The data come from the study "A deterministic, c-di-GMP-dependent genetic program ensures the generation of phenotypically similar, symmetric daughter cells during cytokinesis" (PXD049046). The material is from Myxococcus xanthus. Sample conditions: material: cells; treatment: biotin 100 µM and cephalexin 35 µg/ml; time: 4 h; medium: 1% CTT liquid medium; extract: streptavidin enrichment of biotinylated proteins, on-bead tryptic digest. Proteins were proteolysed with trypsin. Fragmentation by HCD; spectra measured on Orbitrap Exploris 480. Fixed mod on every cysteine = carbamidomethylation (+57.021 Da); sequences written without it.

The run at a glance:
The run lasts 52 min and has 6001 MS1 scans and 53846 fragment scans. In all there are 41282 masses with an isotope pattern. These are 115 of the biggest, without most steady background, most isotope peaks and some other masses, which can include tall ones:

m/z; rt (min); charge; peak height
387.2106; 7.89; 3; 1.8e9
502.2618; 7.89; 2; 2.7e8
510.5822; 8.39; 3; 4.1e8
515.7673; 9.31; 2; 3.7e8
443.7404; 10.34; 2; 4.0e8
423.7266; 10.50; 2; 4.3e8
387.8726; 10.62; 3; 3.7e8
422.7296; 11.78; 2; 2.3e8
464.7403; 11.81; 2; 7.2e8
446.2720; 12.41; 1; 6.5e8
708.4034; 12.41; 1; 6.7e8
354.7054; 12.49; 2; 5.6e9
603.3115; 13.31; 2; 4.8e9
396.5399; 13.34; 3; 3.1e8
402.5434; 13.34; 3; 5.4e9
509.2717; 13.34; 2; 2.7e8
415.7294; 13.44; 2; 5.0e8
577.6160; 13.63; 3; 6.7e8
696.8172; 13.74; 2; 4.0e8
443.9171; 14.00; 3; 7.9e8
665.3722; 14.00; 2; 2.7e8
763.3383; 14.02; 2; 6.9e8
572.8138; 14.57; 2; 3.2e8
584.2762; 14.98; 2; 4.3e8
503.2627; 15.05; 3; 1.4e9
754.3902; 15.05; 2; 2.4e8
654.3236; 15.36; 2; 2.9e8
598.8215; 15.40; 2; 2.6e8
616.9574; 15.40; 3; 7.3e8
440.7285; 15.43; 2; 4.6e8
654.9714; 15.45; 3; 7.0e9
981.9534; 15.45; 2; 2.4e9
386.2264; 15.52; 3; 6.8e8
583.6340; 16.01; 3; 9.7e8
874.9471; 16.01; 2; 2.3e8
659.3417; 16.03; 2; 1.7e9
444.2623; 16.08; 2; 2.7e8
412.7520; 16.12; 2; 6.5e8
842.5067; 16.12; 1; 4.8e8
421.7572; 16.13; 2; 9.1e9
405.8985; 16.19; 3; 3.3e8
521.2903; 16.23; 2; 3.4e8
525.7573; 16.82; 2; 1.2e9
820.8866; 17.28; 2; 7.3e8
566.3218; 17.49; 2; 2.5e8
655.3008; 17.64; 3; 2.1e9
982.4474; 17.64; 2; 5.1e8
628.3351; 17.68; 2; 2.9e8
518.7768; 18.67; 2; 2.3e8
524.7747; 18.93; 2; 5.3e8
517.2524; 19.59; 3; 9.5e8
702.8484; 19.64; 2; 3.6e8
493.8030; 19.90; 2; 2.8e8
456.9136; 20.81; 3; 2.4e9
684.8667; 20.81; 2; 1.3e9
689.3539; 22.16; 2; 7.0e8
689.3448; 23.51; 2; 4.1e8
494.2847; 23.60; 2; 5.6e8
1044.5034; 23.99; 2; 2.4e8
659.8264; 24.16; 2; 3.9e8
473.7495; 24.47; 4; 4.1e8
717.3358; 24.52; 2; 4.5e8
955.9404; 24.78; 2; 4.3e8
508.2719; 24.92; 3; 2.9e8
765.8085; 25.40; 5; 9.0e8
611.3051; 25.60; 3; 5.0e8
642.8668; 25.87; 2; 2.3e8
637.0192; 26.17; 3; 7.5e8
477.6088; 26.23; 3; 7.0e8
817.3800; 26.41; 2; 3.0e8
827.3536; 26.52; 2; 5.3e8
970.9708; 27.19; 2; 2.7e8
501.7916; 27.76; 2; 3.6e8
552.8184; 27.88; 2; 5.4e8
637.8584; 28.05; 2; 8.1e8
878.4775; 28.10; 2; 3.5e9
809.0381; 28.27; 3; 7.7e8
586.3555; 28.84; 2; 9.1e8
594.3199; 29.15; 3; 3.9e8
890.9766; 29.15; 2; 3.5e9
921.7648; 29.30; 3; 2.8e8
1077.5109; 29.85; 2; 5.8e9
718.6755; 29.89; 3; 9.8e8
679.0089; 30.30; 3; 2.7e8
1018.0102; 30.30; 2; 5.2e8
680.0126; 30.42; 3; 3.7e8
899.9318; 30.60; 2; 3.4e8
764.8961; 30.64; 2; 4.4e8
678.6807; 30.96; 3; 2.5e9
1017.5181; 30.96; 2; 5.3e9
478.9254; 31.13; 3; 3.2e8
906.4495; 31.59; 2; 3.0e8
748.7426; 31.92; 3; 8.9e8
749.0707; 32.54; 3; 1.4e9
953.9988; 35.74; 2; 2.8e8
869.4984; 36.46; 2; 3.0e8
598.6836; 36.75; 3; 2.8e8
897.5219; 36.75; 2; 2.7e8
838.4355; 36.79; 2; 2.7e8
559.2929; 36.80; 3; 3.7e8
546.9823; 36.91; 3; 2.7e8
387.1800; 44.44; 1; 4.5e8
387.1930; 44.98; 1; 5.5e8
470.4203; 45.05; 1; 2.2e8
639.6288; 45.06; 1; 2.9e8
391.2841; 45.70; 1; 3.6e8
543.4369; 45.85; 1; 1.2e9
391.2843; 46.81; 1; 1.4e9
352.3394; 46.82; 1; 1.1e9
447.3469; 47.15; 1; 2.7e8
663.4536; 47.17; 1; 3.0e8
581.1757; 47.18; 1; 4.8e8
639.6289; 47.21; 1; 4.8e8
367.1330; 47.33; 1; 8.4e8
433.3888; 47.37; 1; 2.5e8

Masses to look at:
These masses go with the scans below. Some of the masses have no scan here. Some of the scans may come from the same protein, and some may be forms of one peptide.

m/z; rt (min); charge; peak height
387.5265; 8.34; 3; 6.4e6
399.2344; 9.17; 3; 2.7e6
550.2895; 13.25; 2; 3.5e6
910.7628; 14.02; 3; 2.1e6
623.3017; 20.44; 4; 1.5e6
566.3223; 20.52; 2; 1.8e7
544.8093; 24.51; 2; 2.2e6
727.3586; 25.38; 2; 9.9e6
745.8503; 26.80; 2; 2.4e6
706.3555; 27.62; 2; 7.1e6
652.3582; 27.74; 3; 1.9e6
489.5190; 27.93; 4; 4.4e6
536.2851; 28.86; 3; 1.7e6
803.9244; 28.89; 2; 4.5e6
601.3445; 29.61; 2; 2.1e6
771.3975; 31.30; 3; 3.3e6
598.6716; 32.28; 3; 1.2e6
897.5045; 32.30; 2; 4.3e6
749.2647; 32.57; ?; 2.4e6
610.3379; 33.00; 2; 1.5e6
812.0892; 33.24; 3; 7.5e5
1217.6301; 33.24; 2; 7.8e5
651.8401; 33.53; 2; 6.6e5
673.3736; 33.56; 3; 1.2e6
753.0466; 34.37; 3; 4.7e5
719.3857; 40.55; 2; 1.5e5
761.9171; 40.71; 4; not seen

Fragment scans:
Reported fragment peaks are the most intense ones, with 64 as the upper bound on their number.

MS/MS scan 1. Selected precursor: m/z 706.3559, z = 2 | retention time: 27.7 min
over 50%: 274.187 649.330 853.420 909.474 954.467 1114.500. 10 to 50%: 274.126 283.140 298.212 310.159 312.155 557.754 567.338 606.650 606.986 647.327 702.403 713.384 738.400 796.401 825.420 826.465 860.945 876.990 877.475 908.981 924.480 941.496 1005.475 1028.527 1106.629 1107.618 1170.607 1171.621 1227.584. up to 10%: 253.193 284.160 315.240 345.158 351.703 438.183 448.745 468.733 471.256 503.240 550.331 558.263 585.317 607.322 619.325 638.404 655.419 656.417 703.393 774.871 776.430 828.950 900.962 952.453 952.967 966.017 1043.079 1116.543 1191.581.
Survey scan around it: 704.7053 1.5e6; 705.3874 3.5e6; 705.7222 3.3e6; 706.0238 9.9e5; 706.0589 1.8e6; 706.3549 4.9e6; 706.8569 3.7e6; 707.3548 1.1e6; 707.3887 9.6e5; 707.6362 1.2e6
ID: ALLCTGFPYDVR
Posterior probability: 0.99
Source protein: Inositol-1-monophosphatase (HNV28_34535, A0A7Y4IQC2)
Matched peaks:
y2 274.187
b3 298.212
y8-H2O^2 468.733
y9^2 557.754
y5 649.330
y6 796.401
y7 853.420
y8 954.467
y9 1114.500
y10 1227.584

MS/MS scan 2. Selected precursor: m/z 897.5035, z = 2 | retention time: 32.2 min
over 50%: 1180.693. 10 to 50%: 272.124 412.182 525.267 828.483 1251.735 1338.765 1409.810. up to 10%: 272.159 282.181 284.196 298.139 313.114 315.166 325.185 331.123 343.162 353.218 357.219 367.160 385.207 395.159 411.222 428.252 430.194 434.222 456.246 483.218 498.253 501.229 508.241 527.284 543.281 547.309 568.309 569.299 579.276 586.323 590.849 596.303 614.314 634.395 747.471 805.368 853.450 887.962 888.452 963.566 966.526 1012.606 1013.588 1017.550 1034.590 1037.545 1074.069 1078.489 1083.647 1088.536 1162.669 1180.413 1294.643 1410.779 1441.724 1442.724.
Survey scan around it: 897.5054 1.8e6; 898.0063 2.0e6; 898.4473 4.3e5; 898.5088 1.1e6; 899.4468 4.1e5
ID: GDVIASAPALAPALLSEAK
Posterior probability: 0.99
Source protein: Inositol-1-monophosphatase (HNV28_34535, A0A7Y4IQC2)
Matched peaks:
b3 272.124
int IAS 272.159
int PAL 282.181
int VIA 284.196
int APAL 353.218
b4 385.207
a5 428.252
y4 434.222
b5 456.246
b6-H2O 525.267
b6 543.281
y5 547.309
a7 586.323
y12^2 590.849
b7-H2O 596.303
b7 614.314
y8 828.483
b11 966.526
y10 1012.606
y11 1083.647
y12 1180.693
y13 1251.735
y14 1338.765
y15 1409.810

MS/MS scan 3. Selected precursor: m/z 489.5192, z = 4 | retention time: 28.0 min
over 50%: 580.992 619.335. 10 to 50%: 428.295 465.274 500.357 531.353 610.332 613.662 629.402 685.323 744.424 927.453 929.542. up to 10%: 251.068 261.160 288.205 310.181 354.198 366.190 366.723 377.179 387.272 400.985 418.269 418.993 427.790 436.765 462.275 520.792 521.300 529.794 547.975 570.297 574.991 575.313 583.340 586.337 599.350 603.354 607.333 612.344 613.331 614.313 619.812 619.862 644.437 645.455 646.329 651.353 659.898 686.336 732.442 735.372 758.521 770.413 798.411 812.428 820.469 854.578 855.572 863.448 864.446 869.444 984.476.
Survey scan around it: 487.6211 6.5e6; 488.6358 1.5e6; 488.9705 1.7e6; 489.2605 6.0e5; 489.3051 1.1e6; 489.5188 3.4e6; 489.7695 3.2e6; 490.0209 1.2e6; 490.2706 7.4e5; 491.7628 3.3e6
ID: VDGQRVEIEGKDEIVLR
Posterior probability: 0.99
Source protein: DUF6484 domain-containing protein (MXAN_2094, Q1DAK1)
Matched peaks:
y2 288.205
y3 387.272
y7^2 436.765
y8^2 465.274
y4 500.357
y9-H2O^2 520.792
y9^2 529.794
y15^3 580.992
y10^2 586.337
y16^3 619.335
y5 629.402
y6 744.424
y8 929.542
Probably co-isolated: RPAVGEPLLLGITK (3+), giving y4 418.269, y5 531.353, b6 610.332, y6 644.437, b8 820.469

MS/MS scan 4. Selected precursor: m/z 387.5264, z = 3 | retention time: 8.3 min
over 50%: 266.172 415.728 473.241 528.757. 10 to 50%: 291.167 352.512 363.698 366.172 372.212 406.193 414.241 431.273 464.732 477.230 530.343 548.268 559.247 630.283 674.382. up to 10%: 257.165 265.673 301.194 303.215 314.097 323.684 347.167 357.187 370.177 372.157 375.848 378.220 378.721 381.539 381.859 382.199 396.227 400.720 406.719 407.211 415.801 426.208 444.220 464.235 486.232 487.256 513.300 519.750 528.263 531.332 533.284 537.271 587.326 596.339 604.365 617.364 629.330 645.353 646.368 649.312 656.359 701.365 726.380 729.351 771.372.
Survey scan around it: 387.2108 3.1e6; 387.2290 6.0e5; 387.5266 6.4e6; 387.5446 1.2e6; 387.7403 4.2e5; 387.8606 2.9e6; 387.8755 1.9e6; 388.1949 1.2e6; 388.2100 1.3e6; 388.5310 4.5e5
ID: SQDSPDSLRR
Posterior probability: 0.99
Source protein: Inositol-1-monophosphatase (HNV28_34535, A0A7Y4IQC2)
Matched peaks:
y4-H2O^2 257.165
y4^2 266.172
b3-NH3 314.097
y5^2 323.684
y6-NH3^2 363.698
y6^2 372.212
y7-H2O^2 406.719
y7-NH3^2 407.211
y7^2 415.728
y8-H2O^2 464.235
y8-NH3^2 464.732
y8^2 473.241
y9-H2O^2 528.263
y9-NH3^2 528.757
y4 531.332
y9^2 537.271
y5 646.368
Probably co-isolated: RAESDAVQKR (3+), giving y2 303.215, b3 357.187, y3 431.273, b4 444.220, y4 530.343, b5 559.247, b6 630.283, b7 729.351

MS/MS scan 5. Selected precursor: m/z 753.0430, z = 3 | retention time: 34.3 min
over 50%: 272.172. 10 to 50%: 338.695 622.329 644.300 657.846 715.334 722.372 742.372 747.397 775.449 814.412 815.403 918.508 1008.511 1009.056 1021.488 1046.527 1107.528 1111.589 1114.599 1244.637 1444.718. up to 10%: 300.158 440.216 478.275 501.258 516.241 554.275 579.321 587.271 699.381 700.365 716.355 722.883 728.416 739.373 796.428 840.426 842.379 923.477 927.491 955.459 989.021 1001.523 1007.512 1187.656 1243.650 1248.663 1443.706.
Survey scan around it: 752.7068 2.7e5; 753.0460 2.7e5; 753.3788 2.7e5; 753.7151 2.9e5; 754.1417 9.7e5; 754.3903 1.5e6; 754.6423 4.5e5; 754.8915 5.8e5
ID: FGPPFRVEALEAEVAGAEDPR
Posterior probability: 0.99
Source protein: Acyl-phosphate glycerol 3-phosphate acyltransferase (BHS09_30090, A0AAE6G4Q8)
Matched peaks:
y2 272.172
b9^2 501.258
y4 516.241
y5 587.271
b11^2 622.329
y6 644.300
b12^2 657.846
y7 715.334
b13^2 722.372
y8 814.412
b9 1001.523
y20-H2O^2 1046.527
b10 1114.599
b11 1243.650
b13 1443.706
b13 13C 1444.718

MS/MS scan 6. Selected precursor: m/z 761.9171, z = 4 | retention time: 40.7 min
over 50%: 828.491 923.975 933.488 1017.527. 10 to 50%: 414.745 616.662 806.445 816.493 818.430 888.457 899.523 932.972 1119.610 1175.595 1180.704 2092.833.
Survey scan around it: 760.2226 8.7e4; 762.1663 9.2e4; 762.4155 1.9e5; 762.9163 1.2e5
ID: HISGEPFDVLRGDVIASAPALAPALLSEAK
Posterior probability: 0.60
Source protein: Inositol-1-monophosphatase (HNV28_34535, A0A7Y4IQC2), if the peptide is right
Matched peaks:
y8^2 414.745
b15^2 818.430
y8 828.491
b17-H2O^2 888.457
y9 899.523
b18-H2O^2 923.975
b18^2 932.972
y12 1180.704

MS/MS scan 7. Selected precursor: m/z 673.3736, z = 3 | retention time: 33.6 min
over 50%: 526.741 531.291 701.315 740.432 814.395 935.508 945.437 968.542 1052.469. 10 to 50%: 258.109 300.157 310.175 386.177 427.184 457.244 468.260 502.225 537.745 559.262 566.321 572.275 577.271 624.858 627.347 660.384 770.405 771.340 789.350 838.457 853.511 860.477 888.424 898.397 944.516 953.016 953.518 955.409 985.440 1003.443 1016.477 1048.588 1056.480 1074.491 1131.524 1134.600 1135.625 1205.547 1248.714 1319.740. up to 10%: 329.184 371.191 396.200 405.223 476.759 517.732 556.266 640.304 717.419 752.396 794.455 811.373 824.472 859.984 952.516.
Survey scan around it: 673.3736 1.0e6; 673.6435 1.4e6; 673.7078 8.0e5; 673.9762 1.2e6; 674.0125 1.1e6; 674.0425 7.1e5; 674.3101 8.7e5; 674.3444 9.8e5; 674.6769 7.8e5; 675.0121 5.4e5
ID: IGEANTLALSLPGHLPWTK
Posterior probability: 0.99
Source protein: Serine/threonine protein kinase (BHS09_01295, A0AAE6FUP3)
Matched peaks:
b3 300.157
int NTL 329.184
b4 371.191
int LPGH 405.223
y8^2 468.260
y4 531.291
y11^2 624.858
y5-NH3 627.347
y12^2 660.384
b8-H2O 752.396
b8 770.405
y15^2 824.472
y7 838.457
y16^2 859.984
y8 935.508
y18-NH3^2 944.516
b10-H2O 952.516
y18^2 953.016
y18^2 13C 953.518
y9 1048.588
y10 1135.625
y11 1248.714
y12 1319.740
Probably co-isolated: EQRYPDVDAMLEDFYK (3+), giving b2 258.109, y2 310.175, y3 457.244, y4 572.275, b4 577.271, y5 701.315, b6 789.350, y6 814.395, b7 888.424, y7 945.437, b8 1003.443, y8 1016.477, b9 1074.491

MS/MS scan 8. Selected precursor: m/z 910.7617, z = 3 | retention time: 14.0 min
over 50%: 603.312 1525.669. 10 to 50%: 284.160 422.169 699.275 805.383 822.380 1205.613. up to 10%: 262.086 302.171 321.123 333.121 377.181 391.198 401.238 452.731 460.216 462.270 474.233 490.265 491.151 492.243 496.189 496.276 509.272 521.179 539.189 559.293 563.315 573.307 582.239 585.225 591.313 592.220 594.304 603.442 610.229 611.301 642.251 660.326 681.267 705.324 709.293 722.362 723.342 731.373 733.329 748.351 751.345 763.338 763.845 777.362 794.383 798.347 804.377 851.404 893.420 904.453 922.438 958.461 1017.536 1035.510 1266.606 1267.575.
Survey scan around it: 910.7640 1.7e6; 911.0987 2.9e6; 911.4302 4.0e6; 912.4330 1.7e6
ID: no reliable match

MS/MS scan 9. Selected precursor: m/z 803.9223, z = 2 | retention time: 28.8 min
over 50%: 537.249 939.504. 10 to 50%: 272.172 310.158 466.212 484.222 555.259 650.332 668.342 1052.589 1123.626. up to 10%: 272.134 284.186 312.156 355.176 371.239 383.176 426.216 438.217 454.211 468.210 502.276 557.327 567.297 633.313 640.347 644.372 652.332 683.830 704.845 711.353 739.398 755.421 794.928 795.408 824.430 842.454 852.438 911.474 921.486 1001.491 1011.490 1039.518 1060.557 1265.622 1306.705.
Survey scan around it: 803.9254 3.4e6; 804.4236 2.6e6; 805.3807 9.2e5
ID: EK[Biotin]ALPSPTWVPR
Posterior probability: 0.90
Source protein: Nucleoside triphosphate pyrophosphohydrolase (MXAN_4741, Q1D370)
Matched peaks:
y2 272.172
y3 371.239
int K[Biotin]A 426.216
b2-H2O 466.212
b2 484.222
b3-H2O 537.249
b3 555.259
a4 640.347
b4-H2O 650.332
b4 668.342
y11^2 739.398
y6 755.421
precursor-H2O^2 794.928
precursor-NH3^2 795.408
a6 824.430
y7 842.454
b6 852.438
y8-H2O 921.486
y8 939.504
y9 1052.589
y10 1123.626

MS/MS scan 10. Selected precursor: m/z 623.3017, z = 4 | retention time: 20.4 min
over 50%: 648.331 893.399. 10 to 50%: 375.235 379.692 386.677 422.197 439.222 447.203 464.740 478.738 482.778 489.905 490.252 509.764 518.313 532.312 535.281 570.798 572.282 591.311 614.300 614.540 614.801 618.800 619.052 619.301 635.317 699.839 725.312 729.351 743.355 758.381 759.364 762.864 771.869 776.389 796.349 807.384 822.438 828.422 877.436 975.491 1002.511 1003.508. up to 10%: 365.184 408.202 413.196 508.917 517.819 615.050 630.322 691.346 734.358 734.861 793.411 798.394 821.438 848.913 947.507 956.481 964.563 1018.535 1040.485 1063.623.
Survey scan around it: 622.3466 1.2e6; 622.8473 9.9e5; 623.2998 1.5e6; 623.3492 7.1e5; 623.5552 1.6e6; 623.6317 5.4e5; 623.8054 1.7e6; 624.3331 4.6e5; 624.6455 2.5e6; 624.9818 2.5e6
ID: ERHPDHAILAEESGATQGTDSLR
Posterior probability: 0.99
Source protein: Inositol-1-monophosphatase (HNV28_34535, A0A7Y4IQC2)
Matched peaks:
y3 375.235
y7-H2O^2 379.692
b6^2 386.677
b7-H2O^2 413.196
b7^2 422.197
y8^2 439.222
b8^2 478.738
b9^2 535.281
b10^2 570.798
b16^3 572.282
y5 591.311
precursor-H2O^4 618.800
precursor-NH3^4 619.052
y18^3 619.301
y6-H2O 630.322
b11^2 635.317
y6 648.331
b12^2 699.839
b13-H2O^2 734.358
b13-H2O^2 13C 734.861
b13^2 743.355
y7-H2O 758.381
y7-NH3 759.364
b14-H2O^2 762.864
b14^2 771.869
y7 776.389
b15^2 807.384
b16-H2O^2 848.913
y8 877.436
b8 956.481

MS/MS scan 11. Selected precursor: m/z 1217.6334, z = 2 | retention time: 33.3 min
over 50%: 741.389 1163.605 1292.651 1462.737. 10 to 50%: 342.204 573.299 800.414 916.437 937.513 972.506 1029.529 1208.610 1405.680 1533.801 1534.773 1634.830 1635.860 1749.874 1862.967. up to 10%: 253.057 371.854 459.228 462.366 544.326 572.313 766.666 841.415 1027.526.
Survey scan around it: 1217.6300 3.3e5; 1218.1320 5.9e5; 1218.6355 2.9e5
ID: LLDVMLDTAGIEPEPVPAPTEAR
Posterior probability: 0.99
Source protein: DUF6484 domain-containing protein (MXAN_2094, Q1DAK1)
Matched peaks:
b3 342.204
y4-NH3 459.228
b5 572.313
y5 573.299
y7 741.389
b7 800.414
y9 937.513
b9 972.506
b10 1029.529
y11 1163.605
precursor-H2O^2 1208.610
y12 1292.651
y14 1462.737
y15 1533.801
y16 1634.830
y17 1749.874
y18 1862.967

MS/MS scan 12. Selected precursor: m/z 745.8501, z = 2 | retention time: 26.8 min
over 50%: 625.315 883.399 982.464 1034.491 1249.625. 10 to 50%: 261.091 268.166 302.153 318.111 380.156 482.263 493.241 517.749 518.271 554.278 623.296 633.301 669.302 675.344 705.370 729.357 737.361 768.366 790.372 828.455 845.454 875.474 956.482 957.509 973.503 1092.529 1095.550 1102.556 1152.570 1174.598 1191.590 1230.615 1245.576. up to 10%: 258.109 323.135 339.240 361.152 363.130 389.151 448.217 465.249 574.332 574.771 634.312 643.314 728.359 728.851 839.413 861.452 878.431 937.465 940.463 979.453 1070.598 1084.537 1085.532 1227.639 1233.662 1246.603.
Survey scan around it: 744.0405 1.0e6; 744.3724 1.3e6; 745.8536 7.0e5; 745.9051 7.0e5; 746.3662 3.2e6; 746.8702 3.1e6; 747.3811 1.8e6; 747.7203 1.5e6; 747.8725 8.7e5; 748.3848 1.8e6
ID: MEGAEQVLDNWAK
Posterior probability: 0.99
Source protein: Nucleoside triphosphate pyrophosphohydrolase (MXAN_4741, Q1D370)
Matched peaks:
b2 261.091
b3 318.111
a4 361.152
b4 389.151
y4 518.271
y5 633.301
y6-NH3 729.357
y7 845.454
y8-NH3 956.482
y8 973.503
y9-H2O 1084.537
y9-NH3 1085.532
y9 1102.556
y11 1230.615

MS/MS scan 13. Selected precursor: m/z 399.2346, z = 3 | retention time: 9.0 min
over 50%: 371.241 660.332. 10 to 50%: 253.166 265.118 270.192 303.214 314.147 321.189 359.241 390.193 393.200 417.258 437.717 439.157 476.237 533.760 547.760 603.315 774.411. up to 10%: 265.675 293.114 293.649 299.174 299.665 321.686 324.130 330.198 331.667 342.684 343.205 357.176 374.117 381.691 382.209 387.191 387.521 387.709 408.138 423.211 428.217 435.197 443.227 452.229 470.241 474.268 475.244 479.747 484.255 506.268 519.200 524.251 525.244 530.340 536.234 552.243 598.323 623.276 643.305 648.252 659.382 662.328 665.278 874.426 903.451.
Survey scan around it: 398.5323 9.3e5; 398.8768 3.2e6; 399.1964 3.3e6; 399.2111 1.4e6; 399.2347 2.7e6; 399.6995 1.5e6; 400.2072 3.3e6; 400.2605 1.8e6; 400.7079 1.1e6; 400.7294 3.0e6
ID: no reliable match
Seems to contain ions of: KYEDEINKR (3+), giving y2 303.214, y3 417.258, y4 530.340, b4 536.234, y5 659.382, b5 665.278, y6 774.411, y7 903.451

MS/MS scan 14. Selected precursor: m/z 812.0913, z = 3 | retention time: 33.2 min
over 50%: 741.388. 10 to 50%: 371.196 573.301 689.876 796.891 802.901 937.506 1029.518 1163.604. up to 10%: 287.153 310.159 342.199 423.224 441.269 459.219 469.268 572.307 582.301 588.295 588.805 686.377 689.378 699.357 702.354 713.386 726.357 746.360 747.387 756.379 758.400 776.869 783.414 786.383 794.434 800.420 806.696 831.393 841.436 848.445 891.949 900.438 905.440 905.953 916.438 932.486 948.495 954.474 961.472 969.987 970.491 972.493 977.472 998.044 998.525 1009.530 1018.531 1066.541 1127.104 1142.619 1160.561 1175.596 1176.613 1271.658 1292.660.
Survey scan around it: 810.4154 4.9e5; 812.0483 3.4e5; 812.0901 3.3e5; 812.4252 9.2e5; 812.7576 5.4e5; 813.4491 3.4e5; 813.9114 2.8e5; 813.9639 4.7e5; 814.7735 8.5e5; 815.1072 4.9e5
The same neutral mass as scan 11, at another charge and at about the same time. Recurring here: scan 11's b7, b9, b10, y5, y7, y9, y11 and y12.
ID: LLDVMLDTAGIEPEPVPAPTEAR
Posterior probability: 0.99
Source protein: DUF6484 domain-containing protein (MXAN_2094, Q1DAK1)
Matched peaks:
y5^2 287.153
b3 342.199
y7^2 371.196
int PEPV 423.224
b4 441.269
y4-NH3 459.219
b5 572.307
y5 573.301
y11^2 582.301
y7 741.388
y15-H2O^2 758.400
b7 800.420
y9 937.506
b9 972.493
b10 1029.518
y10 1066.541
b11 1142.619
y11 1163.604
b12 1271.658
y12 1292.660

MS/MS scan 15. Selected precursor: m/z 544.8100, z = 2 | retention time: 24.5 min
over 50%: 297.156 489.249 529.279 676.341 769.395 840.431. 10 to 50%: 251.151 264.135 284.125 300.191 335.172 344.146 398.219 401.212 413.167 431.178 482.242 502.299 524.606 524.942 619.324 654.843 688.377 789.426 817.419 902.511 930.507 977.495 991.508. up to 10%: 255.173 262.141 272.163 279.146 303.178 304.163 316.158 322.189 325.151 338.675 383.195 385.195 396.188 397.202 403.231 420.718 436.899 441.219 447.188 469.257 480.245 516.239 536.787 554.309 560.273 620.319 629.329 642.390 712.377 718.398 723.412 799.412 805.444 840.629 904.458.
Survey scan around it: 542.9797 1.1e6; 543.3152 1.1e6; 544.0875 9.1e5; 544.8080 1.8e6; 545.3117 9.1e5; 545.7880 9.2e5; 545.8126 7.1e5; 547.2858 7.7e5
ID: SVLIFPEGAR
Posterior probability: 0.99
Source protein: Acyl-phosphate glycerol 3-phosphate acyltransferase (BHS09_30090, A0AAE6G4Q8)
Matched peaks:
int PEG 284.125
b3 300.191
y3 303.178
y6^2 338.675
y6 676.341
y7 789.426
y8 902.511

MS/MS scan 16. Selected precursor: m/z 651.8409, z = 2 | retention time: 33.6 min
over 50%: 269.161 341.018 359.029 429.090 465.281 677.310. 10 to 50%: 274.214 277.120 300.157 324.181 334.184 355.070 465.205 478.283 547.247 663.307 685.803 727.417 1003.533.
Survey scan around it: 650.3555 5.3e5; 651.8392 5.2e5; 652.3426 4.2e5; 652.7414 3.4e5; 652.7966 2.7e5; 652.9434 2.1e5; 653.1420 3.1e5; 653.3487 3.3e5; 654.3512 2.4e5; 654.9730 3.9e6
ID: GLEFEYVPVHL
Posterior probability: 0.80
Source protein: Maleylacetoacetate isomerase (maiA, A0A7Y4IE22), if the peptide is right
Matched peaks:
y2 269.161
b3 300.157
y4 465.281
y6 727.417
y8 1003.533

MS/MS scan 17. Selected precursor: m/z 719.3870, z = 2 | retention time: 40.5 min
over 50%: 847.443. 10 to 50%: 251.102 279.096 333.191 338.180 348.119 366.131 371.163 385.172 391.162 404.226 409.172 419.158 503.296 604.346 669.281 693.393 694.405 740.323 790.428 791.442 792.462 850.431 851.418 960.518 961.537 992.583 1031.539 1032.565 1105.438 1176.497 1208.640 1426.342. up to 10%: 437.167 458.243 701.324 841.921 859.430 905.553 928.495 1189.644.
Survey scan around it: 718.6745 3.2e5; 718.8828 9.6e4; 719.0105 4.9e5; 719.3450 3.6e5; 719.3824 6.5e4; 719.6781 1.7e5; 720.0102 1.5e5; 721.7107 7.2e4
ID: DLSESLVELLYR selected as M+1
Posterior probability: 0.90
Source protein: Serine/threonine protein kinase (BHS09_01295, A0AAE6FUP3)
Matched peaks:
y2 338.180
y5 693.393
y6 792.462
y7 905.553
y8 992.583
y10 1208.640

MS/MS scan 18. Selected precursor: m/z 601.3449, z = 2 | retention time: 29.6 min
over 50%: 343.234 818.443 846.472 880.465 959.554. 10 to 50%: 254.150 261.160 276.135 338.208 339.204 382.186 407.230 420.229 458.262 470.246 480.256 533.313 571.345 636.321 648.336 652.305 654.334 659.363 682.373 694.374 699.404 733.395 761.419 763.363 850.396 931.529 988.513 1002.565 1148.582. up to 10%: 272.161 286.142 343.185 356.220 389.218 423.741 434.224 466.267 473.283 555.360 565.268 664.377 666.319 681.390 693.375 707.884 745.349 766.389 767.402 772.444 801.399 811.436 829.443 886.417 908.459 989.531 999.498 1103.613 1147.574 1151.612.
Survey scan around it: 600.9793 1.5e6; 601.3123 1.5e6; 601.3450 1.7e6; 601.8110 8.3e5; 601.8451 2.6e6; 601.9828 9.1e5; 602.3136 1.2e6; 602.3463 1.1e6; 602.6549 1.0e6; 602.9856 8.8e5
ID: EIIFQLDPVK
Posterior probability: 0.99
Source protein: ABC transporter, permease protein (MXAN_2429, Q1D9M4)
Matched peaks:
b3-H2O 338.208
y3 343.234
b3 356.220
int IFQ 389.218
y7^2 423.741
y4 458.262
y5 571.345
y6-H2O 681.390
y6-NH3 682.373
y6 699.404
y7-NH3 829.443
y7 846.472
y8 959.554
Probably co-isolated: AIPIQMPSLSPTMTEGK (3+), giving y4 434.224, y5 565.268, y7 763.363, y8 850.396, y11 1147.574

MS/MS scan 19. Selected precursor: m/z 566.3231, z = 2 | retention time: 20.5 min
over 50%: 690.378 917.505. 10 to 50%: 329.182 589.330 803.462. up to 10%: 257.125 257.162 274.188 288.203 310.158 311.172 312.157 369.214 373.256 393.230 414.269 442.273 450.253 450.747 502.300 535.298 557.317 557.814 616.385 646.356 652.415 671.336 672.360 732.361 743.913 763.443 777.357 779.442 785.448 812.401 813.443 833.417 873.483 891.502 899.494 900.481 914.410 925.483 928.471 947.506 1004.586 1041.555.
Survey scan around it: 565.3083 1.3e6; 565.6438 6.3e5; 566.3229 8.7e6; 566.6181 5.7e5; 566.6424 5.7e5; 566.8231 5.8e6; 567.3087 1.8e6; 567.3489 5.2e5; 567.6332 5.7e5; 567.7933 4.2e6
ID: TINLTSEVVR
Posterior probability: 0.99
Source protein: DUF6484 domain-containing protein (MXAN_2094, Q1DAK1)
Matched peaks:
y2-NH3 257.162
y2 274.188
b3-H2O 311.172
b3-NH3 312.157
b3 329.182
y3 373.256
y7-H2O^2 393.230
y8-H2O^2 450.253
y8-NH3^2 450.747
y4 502.300
precursor-H2O^2 557.317
precursor-NH3^2 557.814
y5 589.330
y6 690.378
y7-H2O 785.448
y7 803.462
y8-H2O 899.494
y8-NH3 900.481
y8 917.505

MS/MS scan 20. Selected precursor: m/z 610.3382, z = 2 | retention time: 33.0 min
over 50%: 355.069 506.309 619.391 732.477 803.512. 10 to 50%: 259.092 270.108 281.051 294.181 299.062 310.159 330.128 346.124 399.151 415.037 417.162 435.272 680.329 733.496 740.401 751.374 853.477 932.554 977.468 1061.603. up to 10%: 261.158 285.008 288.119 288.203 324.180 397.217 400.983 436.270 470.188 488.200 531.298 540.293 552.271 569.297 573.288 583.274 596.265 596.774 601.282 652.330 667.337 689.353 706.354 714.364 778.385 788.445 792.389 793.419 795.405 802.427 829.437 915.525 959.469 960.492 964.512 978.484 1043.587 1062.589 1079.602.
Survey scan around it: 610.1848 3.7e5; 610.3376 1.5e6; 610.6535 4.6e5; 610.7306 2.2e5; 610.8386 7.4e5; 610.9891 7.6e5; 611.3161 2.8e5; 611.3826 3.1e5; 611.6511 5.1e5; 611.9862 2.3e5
ID: ASEEALLAFIR
Posterior probability: 0.99
Source protein: Inositol-1-monophosphatase (HNV28_34535, A0A7Y4IQC2)
Matched peaks:
int EE 259.092
int FI 261.158
b3-H2O 270.108
b3 288.119
y2 288.203
int EEA 330.128
int SEE 346.124
b4-H2O 399.151
b4 417.162
y3 435.272
b5-H2O 470.188
b5 488.200
y4 506.309
y9^2 531.298
a6 573.288
b6-H2O 583.274
b6 601.282
y5 619.391
b7 714.364
y6 732.477
y7 803.512
y8-NH3 915.525
y8 932.554
y9-H2O 1043.587
y9 1061.603
Probably co-isolated: DGTVVHAAPEIEGFLFK (3+), giving y2 294.181, y6 740.401, b8 751.374, y7 853.477, b10 977.468

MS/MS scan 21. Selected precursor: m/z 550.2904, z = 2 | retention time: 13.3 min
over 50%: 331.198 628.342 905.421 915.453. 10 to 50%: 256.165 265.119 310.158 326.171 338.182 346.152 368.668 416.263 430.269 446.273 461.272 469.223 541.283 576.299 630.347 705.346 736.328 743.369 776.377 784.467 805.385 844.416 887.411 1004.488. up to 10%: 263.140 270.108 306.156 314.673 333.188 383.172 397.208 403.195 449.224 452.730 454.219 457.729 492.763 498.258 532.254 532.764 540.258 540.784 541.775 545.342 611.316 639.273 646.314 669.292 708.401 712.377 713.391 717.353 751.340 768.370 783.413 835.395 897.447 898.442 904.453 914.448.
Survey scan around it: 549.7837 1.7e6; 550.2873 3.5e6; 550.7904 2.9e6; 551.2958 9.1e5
ID: AIATDPDLQR
Posterior probability: 0.99
Source protein: ABC transporter, permease protein (MXAN_2429, Q1D9M4)
Matched peaks:
b3 256.165
y5^2 314.673
int PDL 326.171
y3 416.263
y8-H2O^2 449.224
precursor-H2O^2 541.283
precursor-NH3^2 541.775
y5-NH3 611.316
y5 628.342
y6 743.369
y7 844.416
y8-H2O 897.447
y8 915.453

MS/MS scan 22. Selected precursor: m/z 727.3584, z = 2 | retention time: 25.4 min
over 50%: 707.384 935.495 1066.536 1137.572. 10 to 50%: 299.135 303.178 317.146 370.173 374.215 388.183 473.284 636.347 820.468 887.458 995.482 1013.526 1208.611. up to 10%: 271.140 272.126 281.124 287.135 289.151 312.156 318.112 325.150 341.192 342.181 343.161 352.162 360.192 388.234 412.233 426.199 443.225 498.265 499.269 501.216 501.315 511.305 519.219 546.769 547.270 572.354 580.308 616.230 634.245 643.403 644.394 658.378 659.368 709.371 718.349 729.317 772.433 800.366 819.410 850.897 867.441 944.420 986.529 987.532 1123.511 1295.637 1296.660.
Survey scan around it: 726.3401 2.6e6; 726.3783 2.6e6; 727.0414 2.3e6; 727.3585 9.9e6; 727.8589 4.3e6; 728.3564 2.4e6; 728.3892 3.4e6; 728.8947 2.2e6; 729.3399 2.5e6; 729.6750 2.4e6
ID: TGSAAMDLAYVAAGR
Posterior probability: 0.99
Source protein: Inositol-1-monophosphatase (HNV28_34535, A0A7Y4IQC2)
Matched peaks:
int GSAA 287.135
a4 289.151
b4-H2O 299.135
y3 303.178
b4 317.146
int AMD 318.112
b5-H2O 370.173
y4 374.215
b5 388.183
y5 473.284
b6-H2O 501.216
b6 519.219
b7 634.245
y6 636.347
y7 707.384
precursor-H2O^2 718.349
b9-H2O 800.366
y8 820.468
y9 935.495
y10 1066.536
y11 1137.572
y12 1208.611
y13 1295.637

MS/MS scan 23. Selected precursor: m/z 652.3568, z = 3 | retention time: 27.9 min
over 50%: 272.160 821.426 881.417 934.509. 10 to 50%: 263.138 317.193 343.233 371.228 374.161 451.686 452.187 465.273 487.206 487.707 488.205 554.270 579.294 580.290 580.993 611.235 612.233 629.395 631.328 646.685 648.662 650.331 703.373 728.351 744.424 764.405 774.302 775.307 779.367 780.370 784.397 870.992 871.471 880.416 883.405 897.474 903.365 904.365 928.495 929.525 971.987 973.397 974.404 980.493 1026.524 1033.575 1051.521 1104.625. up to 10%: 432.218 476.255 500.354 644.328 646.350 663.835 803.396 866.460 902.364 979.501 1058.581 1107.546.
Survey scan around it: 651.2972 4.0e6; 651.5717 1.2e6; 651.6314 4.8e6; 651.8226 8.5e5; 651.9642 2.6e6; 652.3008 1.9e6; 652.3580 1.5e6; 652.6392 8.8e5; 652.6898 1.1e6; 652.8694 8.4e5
The same neutral mass as scan 3, at another charge and at about the same time. Shared peaks include that scan's y4, y5, y6, y8, y8^2 and y15^3.
ID: VDGQRVEIEGKDEIVLR
Posterior probability: 0.99
Source protein: DUF6484 domain-containing protein (MXAN_2094, Q1DAK1)
Matched peaks:
y8^2 465.273
y4 500.354
y15^3 580.993
y5 629.395
precursor-H2O^3 646.350
precursor-NH3^3 646.685
b12^2 663.835
b13^2 728.351
y6 744.424
b7 784.397
y15^2 870.992
b8 897.474
y16^2 928.495
y8 929.525
b9 1026.524
y9 1058.581
Probably co-isolated: TGHEDAYQAVTEAFDAAR (3+), giving y3 317.193, y4 432.218, b7 774.302, y7 779.367, y8 880.416, b8 902.364, b9 973.397

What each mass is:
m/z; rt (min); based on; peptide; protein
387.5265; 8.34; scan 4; SQDSPDSLRR; Inositol-1-monophosphatase (A0A7Y4IQC2)
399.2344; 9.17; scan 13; unlabelled; -
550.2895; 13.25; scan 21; AIATDPDLQR; ABC transporter, permease protein (Q1D9M4)
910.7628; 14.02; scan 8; unlabelled; -
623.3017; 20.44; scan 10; ERHPDHAILAEESGATQGTDSLR; Inositol-1-monophosphatase (A0A7Y4IQC2)
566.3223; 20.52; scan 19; TINLTSEVVR; DUF6484 domain-containing protein (Q1DAK1)
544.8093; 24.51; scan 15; SVLIFPEGAR; Acyl-phosphate glycerol 3-phosphate acyltransferase (A0AAE6G4Q8)
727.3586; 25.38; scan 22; TGSAAMDLAYVAAGR; Inositol-1-monophosphatase (A0A7Y4IQC2)
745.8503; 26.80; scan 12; MEGAEQVLDNWAK; Nucleoside triphosphate pyrophosphohydrolase (Q1D370)
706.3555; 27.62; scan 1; ALLCTGFPYDVR; Inositol-1-monophosphatase (A0A7Y4IQC2)
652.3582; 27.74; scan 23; VDGQRVEIEGKDEIVLR; DUF6484 domain-containing protein (Q1DAK1)
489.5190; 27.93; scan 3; VDGQRVEIEGKDEIVLR; DUF6484 domain-containing protein (Q1DAK1)
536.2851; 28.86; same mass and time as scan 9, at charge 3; EK[Biotin]ALPSPTWVPR; Nucleoside triphosphate pyrophosphohydrolase (Q1D370)
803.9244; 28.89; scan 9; EK[Biotin]ALPSPTWVPR; Nucleoside triphosphate pyrophosphohydrolase (Q1D370)
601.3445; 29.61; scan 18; EIIFQLDPVK; ABC transporter, permease protein (Q1D9M4)
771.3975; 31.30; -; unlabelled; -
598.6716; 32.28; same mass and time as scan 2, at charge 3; GDVIASAPALAPALLSEAK; Inositol-1-monophosphatase (A0A7Y4IQC2)
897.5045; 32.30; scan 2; GDVIASAPALAPALLSEAK; Inositol-1-monophosphatase (A0A7Y4IQC2)
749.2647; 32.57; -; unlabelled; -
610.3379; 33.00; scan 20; ASEEALLAFIR; Inositol-1-monophosphatase (A0A7Y4IQC2)
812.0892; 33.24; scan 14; LLDVMLDTAGIEPEPVPAPTEAR; DUF6484 domain-containing protein (Q1DAK1)
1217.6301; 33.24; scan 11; LLDVMLDTAGIEPEPVPAPTEAR; DUF6484 domain-containing protein (Q1DAK1)
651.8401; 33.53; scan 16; GLEFEYVPVHL (uncertain); maiA, if the peptide is right
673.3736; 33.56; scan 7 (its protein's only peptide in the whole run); IGEANTLALSLPGHLPWTK; Serine/threonine protein kinase (A0AAE6FUP3) (rests on one peptide)
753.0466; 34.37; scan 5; FGPPFRVEALEAEVAGAEDPR; Acyl-phosphate glycerol 3-phosphate acyltransferase (A0AAE6G4Q8)
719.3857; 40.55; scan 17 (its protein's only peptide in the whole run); DLSESLVELLYR selected as M+1; Serine/threonine protein kinase (A0AAE6FUP3) (rests on one peptide)
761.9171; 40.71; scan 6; HISGEPFDVLRGDVIASAPALAPALLSEAK (uncertain); Inositol-1-monophosphatase (A0A7Y4IQC2), if the peptide is right

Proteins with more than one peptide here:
- Scans 1, 2, 4, 10, 20 and 22: 6 peptides of Inositol-1-monophosphatase (HNV28_34535, A0A7Y4IQC2). These scans cover residues 2-11, 49-82, 153-164, 187-201 and 242-260 of its 273 residues. Scan 6 may belong here too.
- Scans 3, 11, 14, 19 and 23: 3 peptides of DUF6484 domain-containing protein (MXAN_2094, Q1DAK1). These scans cover residues 55-64 and 99-138 of its 177 residues.
- Scans 5 and 15: 2 peptides of Acyl-phosphate glycerol 3-phosphate acyltransferase (BHS09_30090, A0AAE6G4Q8). These scans cover residues 120-129 and 186-206 of its 250 residues.
- Scans 7 and 17: 2 peptides of Serine/threonine protein kinase (BHS09_01295, A0AAE6FUP3). These scans cover residues 280-291 and 579-597 of its 929 residues.
- Scans 9 and 12: 2 peptides of Nucleoside triphosphate pyrophosphohydrolase (MXAN_4741, Q1D370). These scans cover residues 117-129 and 272-283 of its 396 residues.
- Scans 18 and 21: 2 peptides of ABC transporter, permease protein (MXAN_2429, Q1D9M4). These scans cover residues 290-299 and 310-319 of its 702 residues.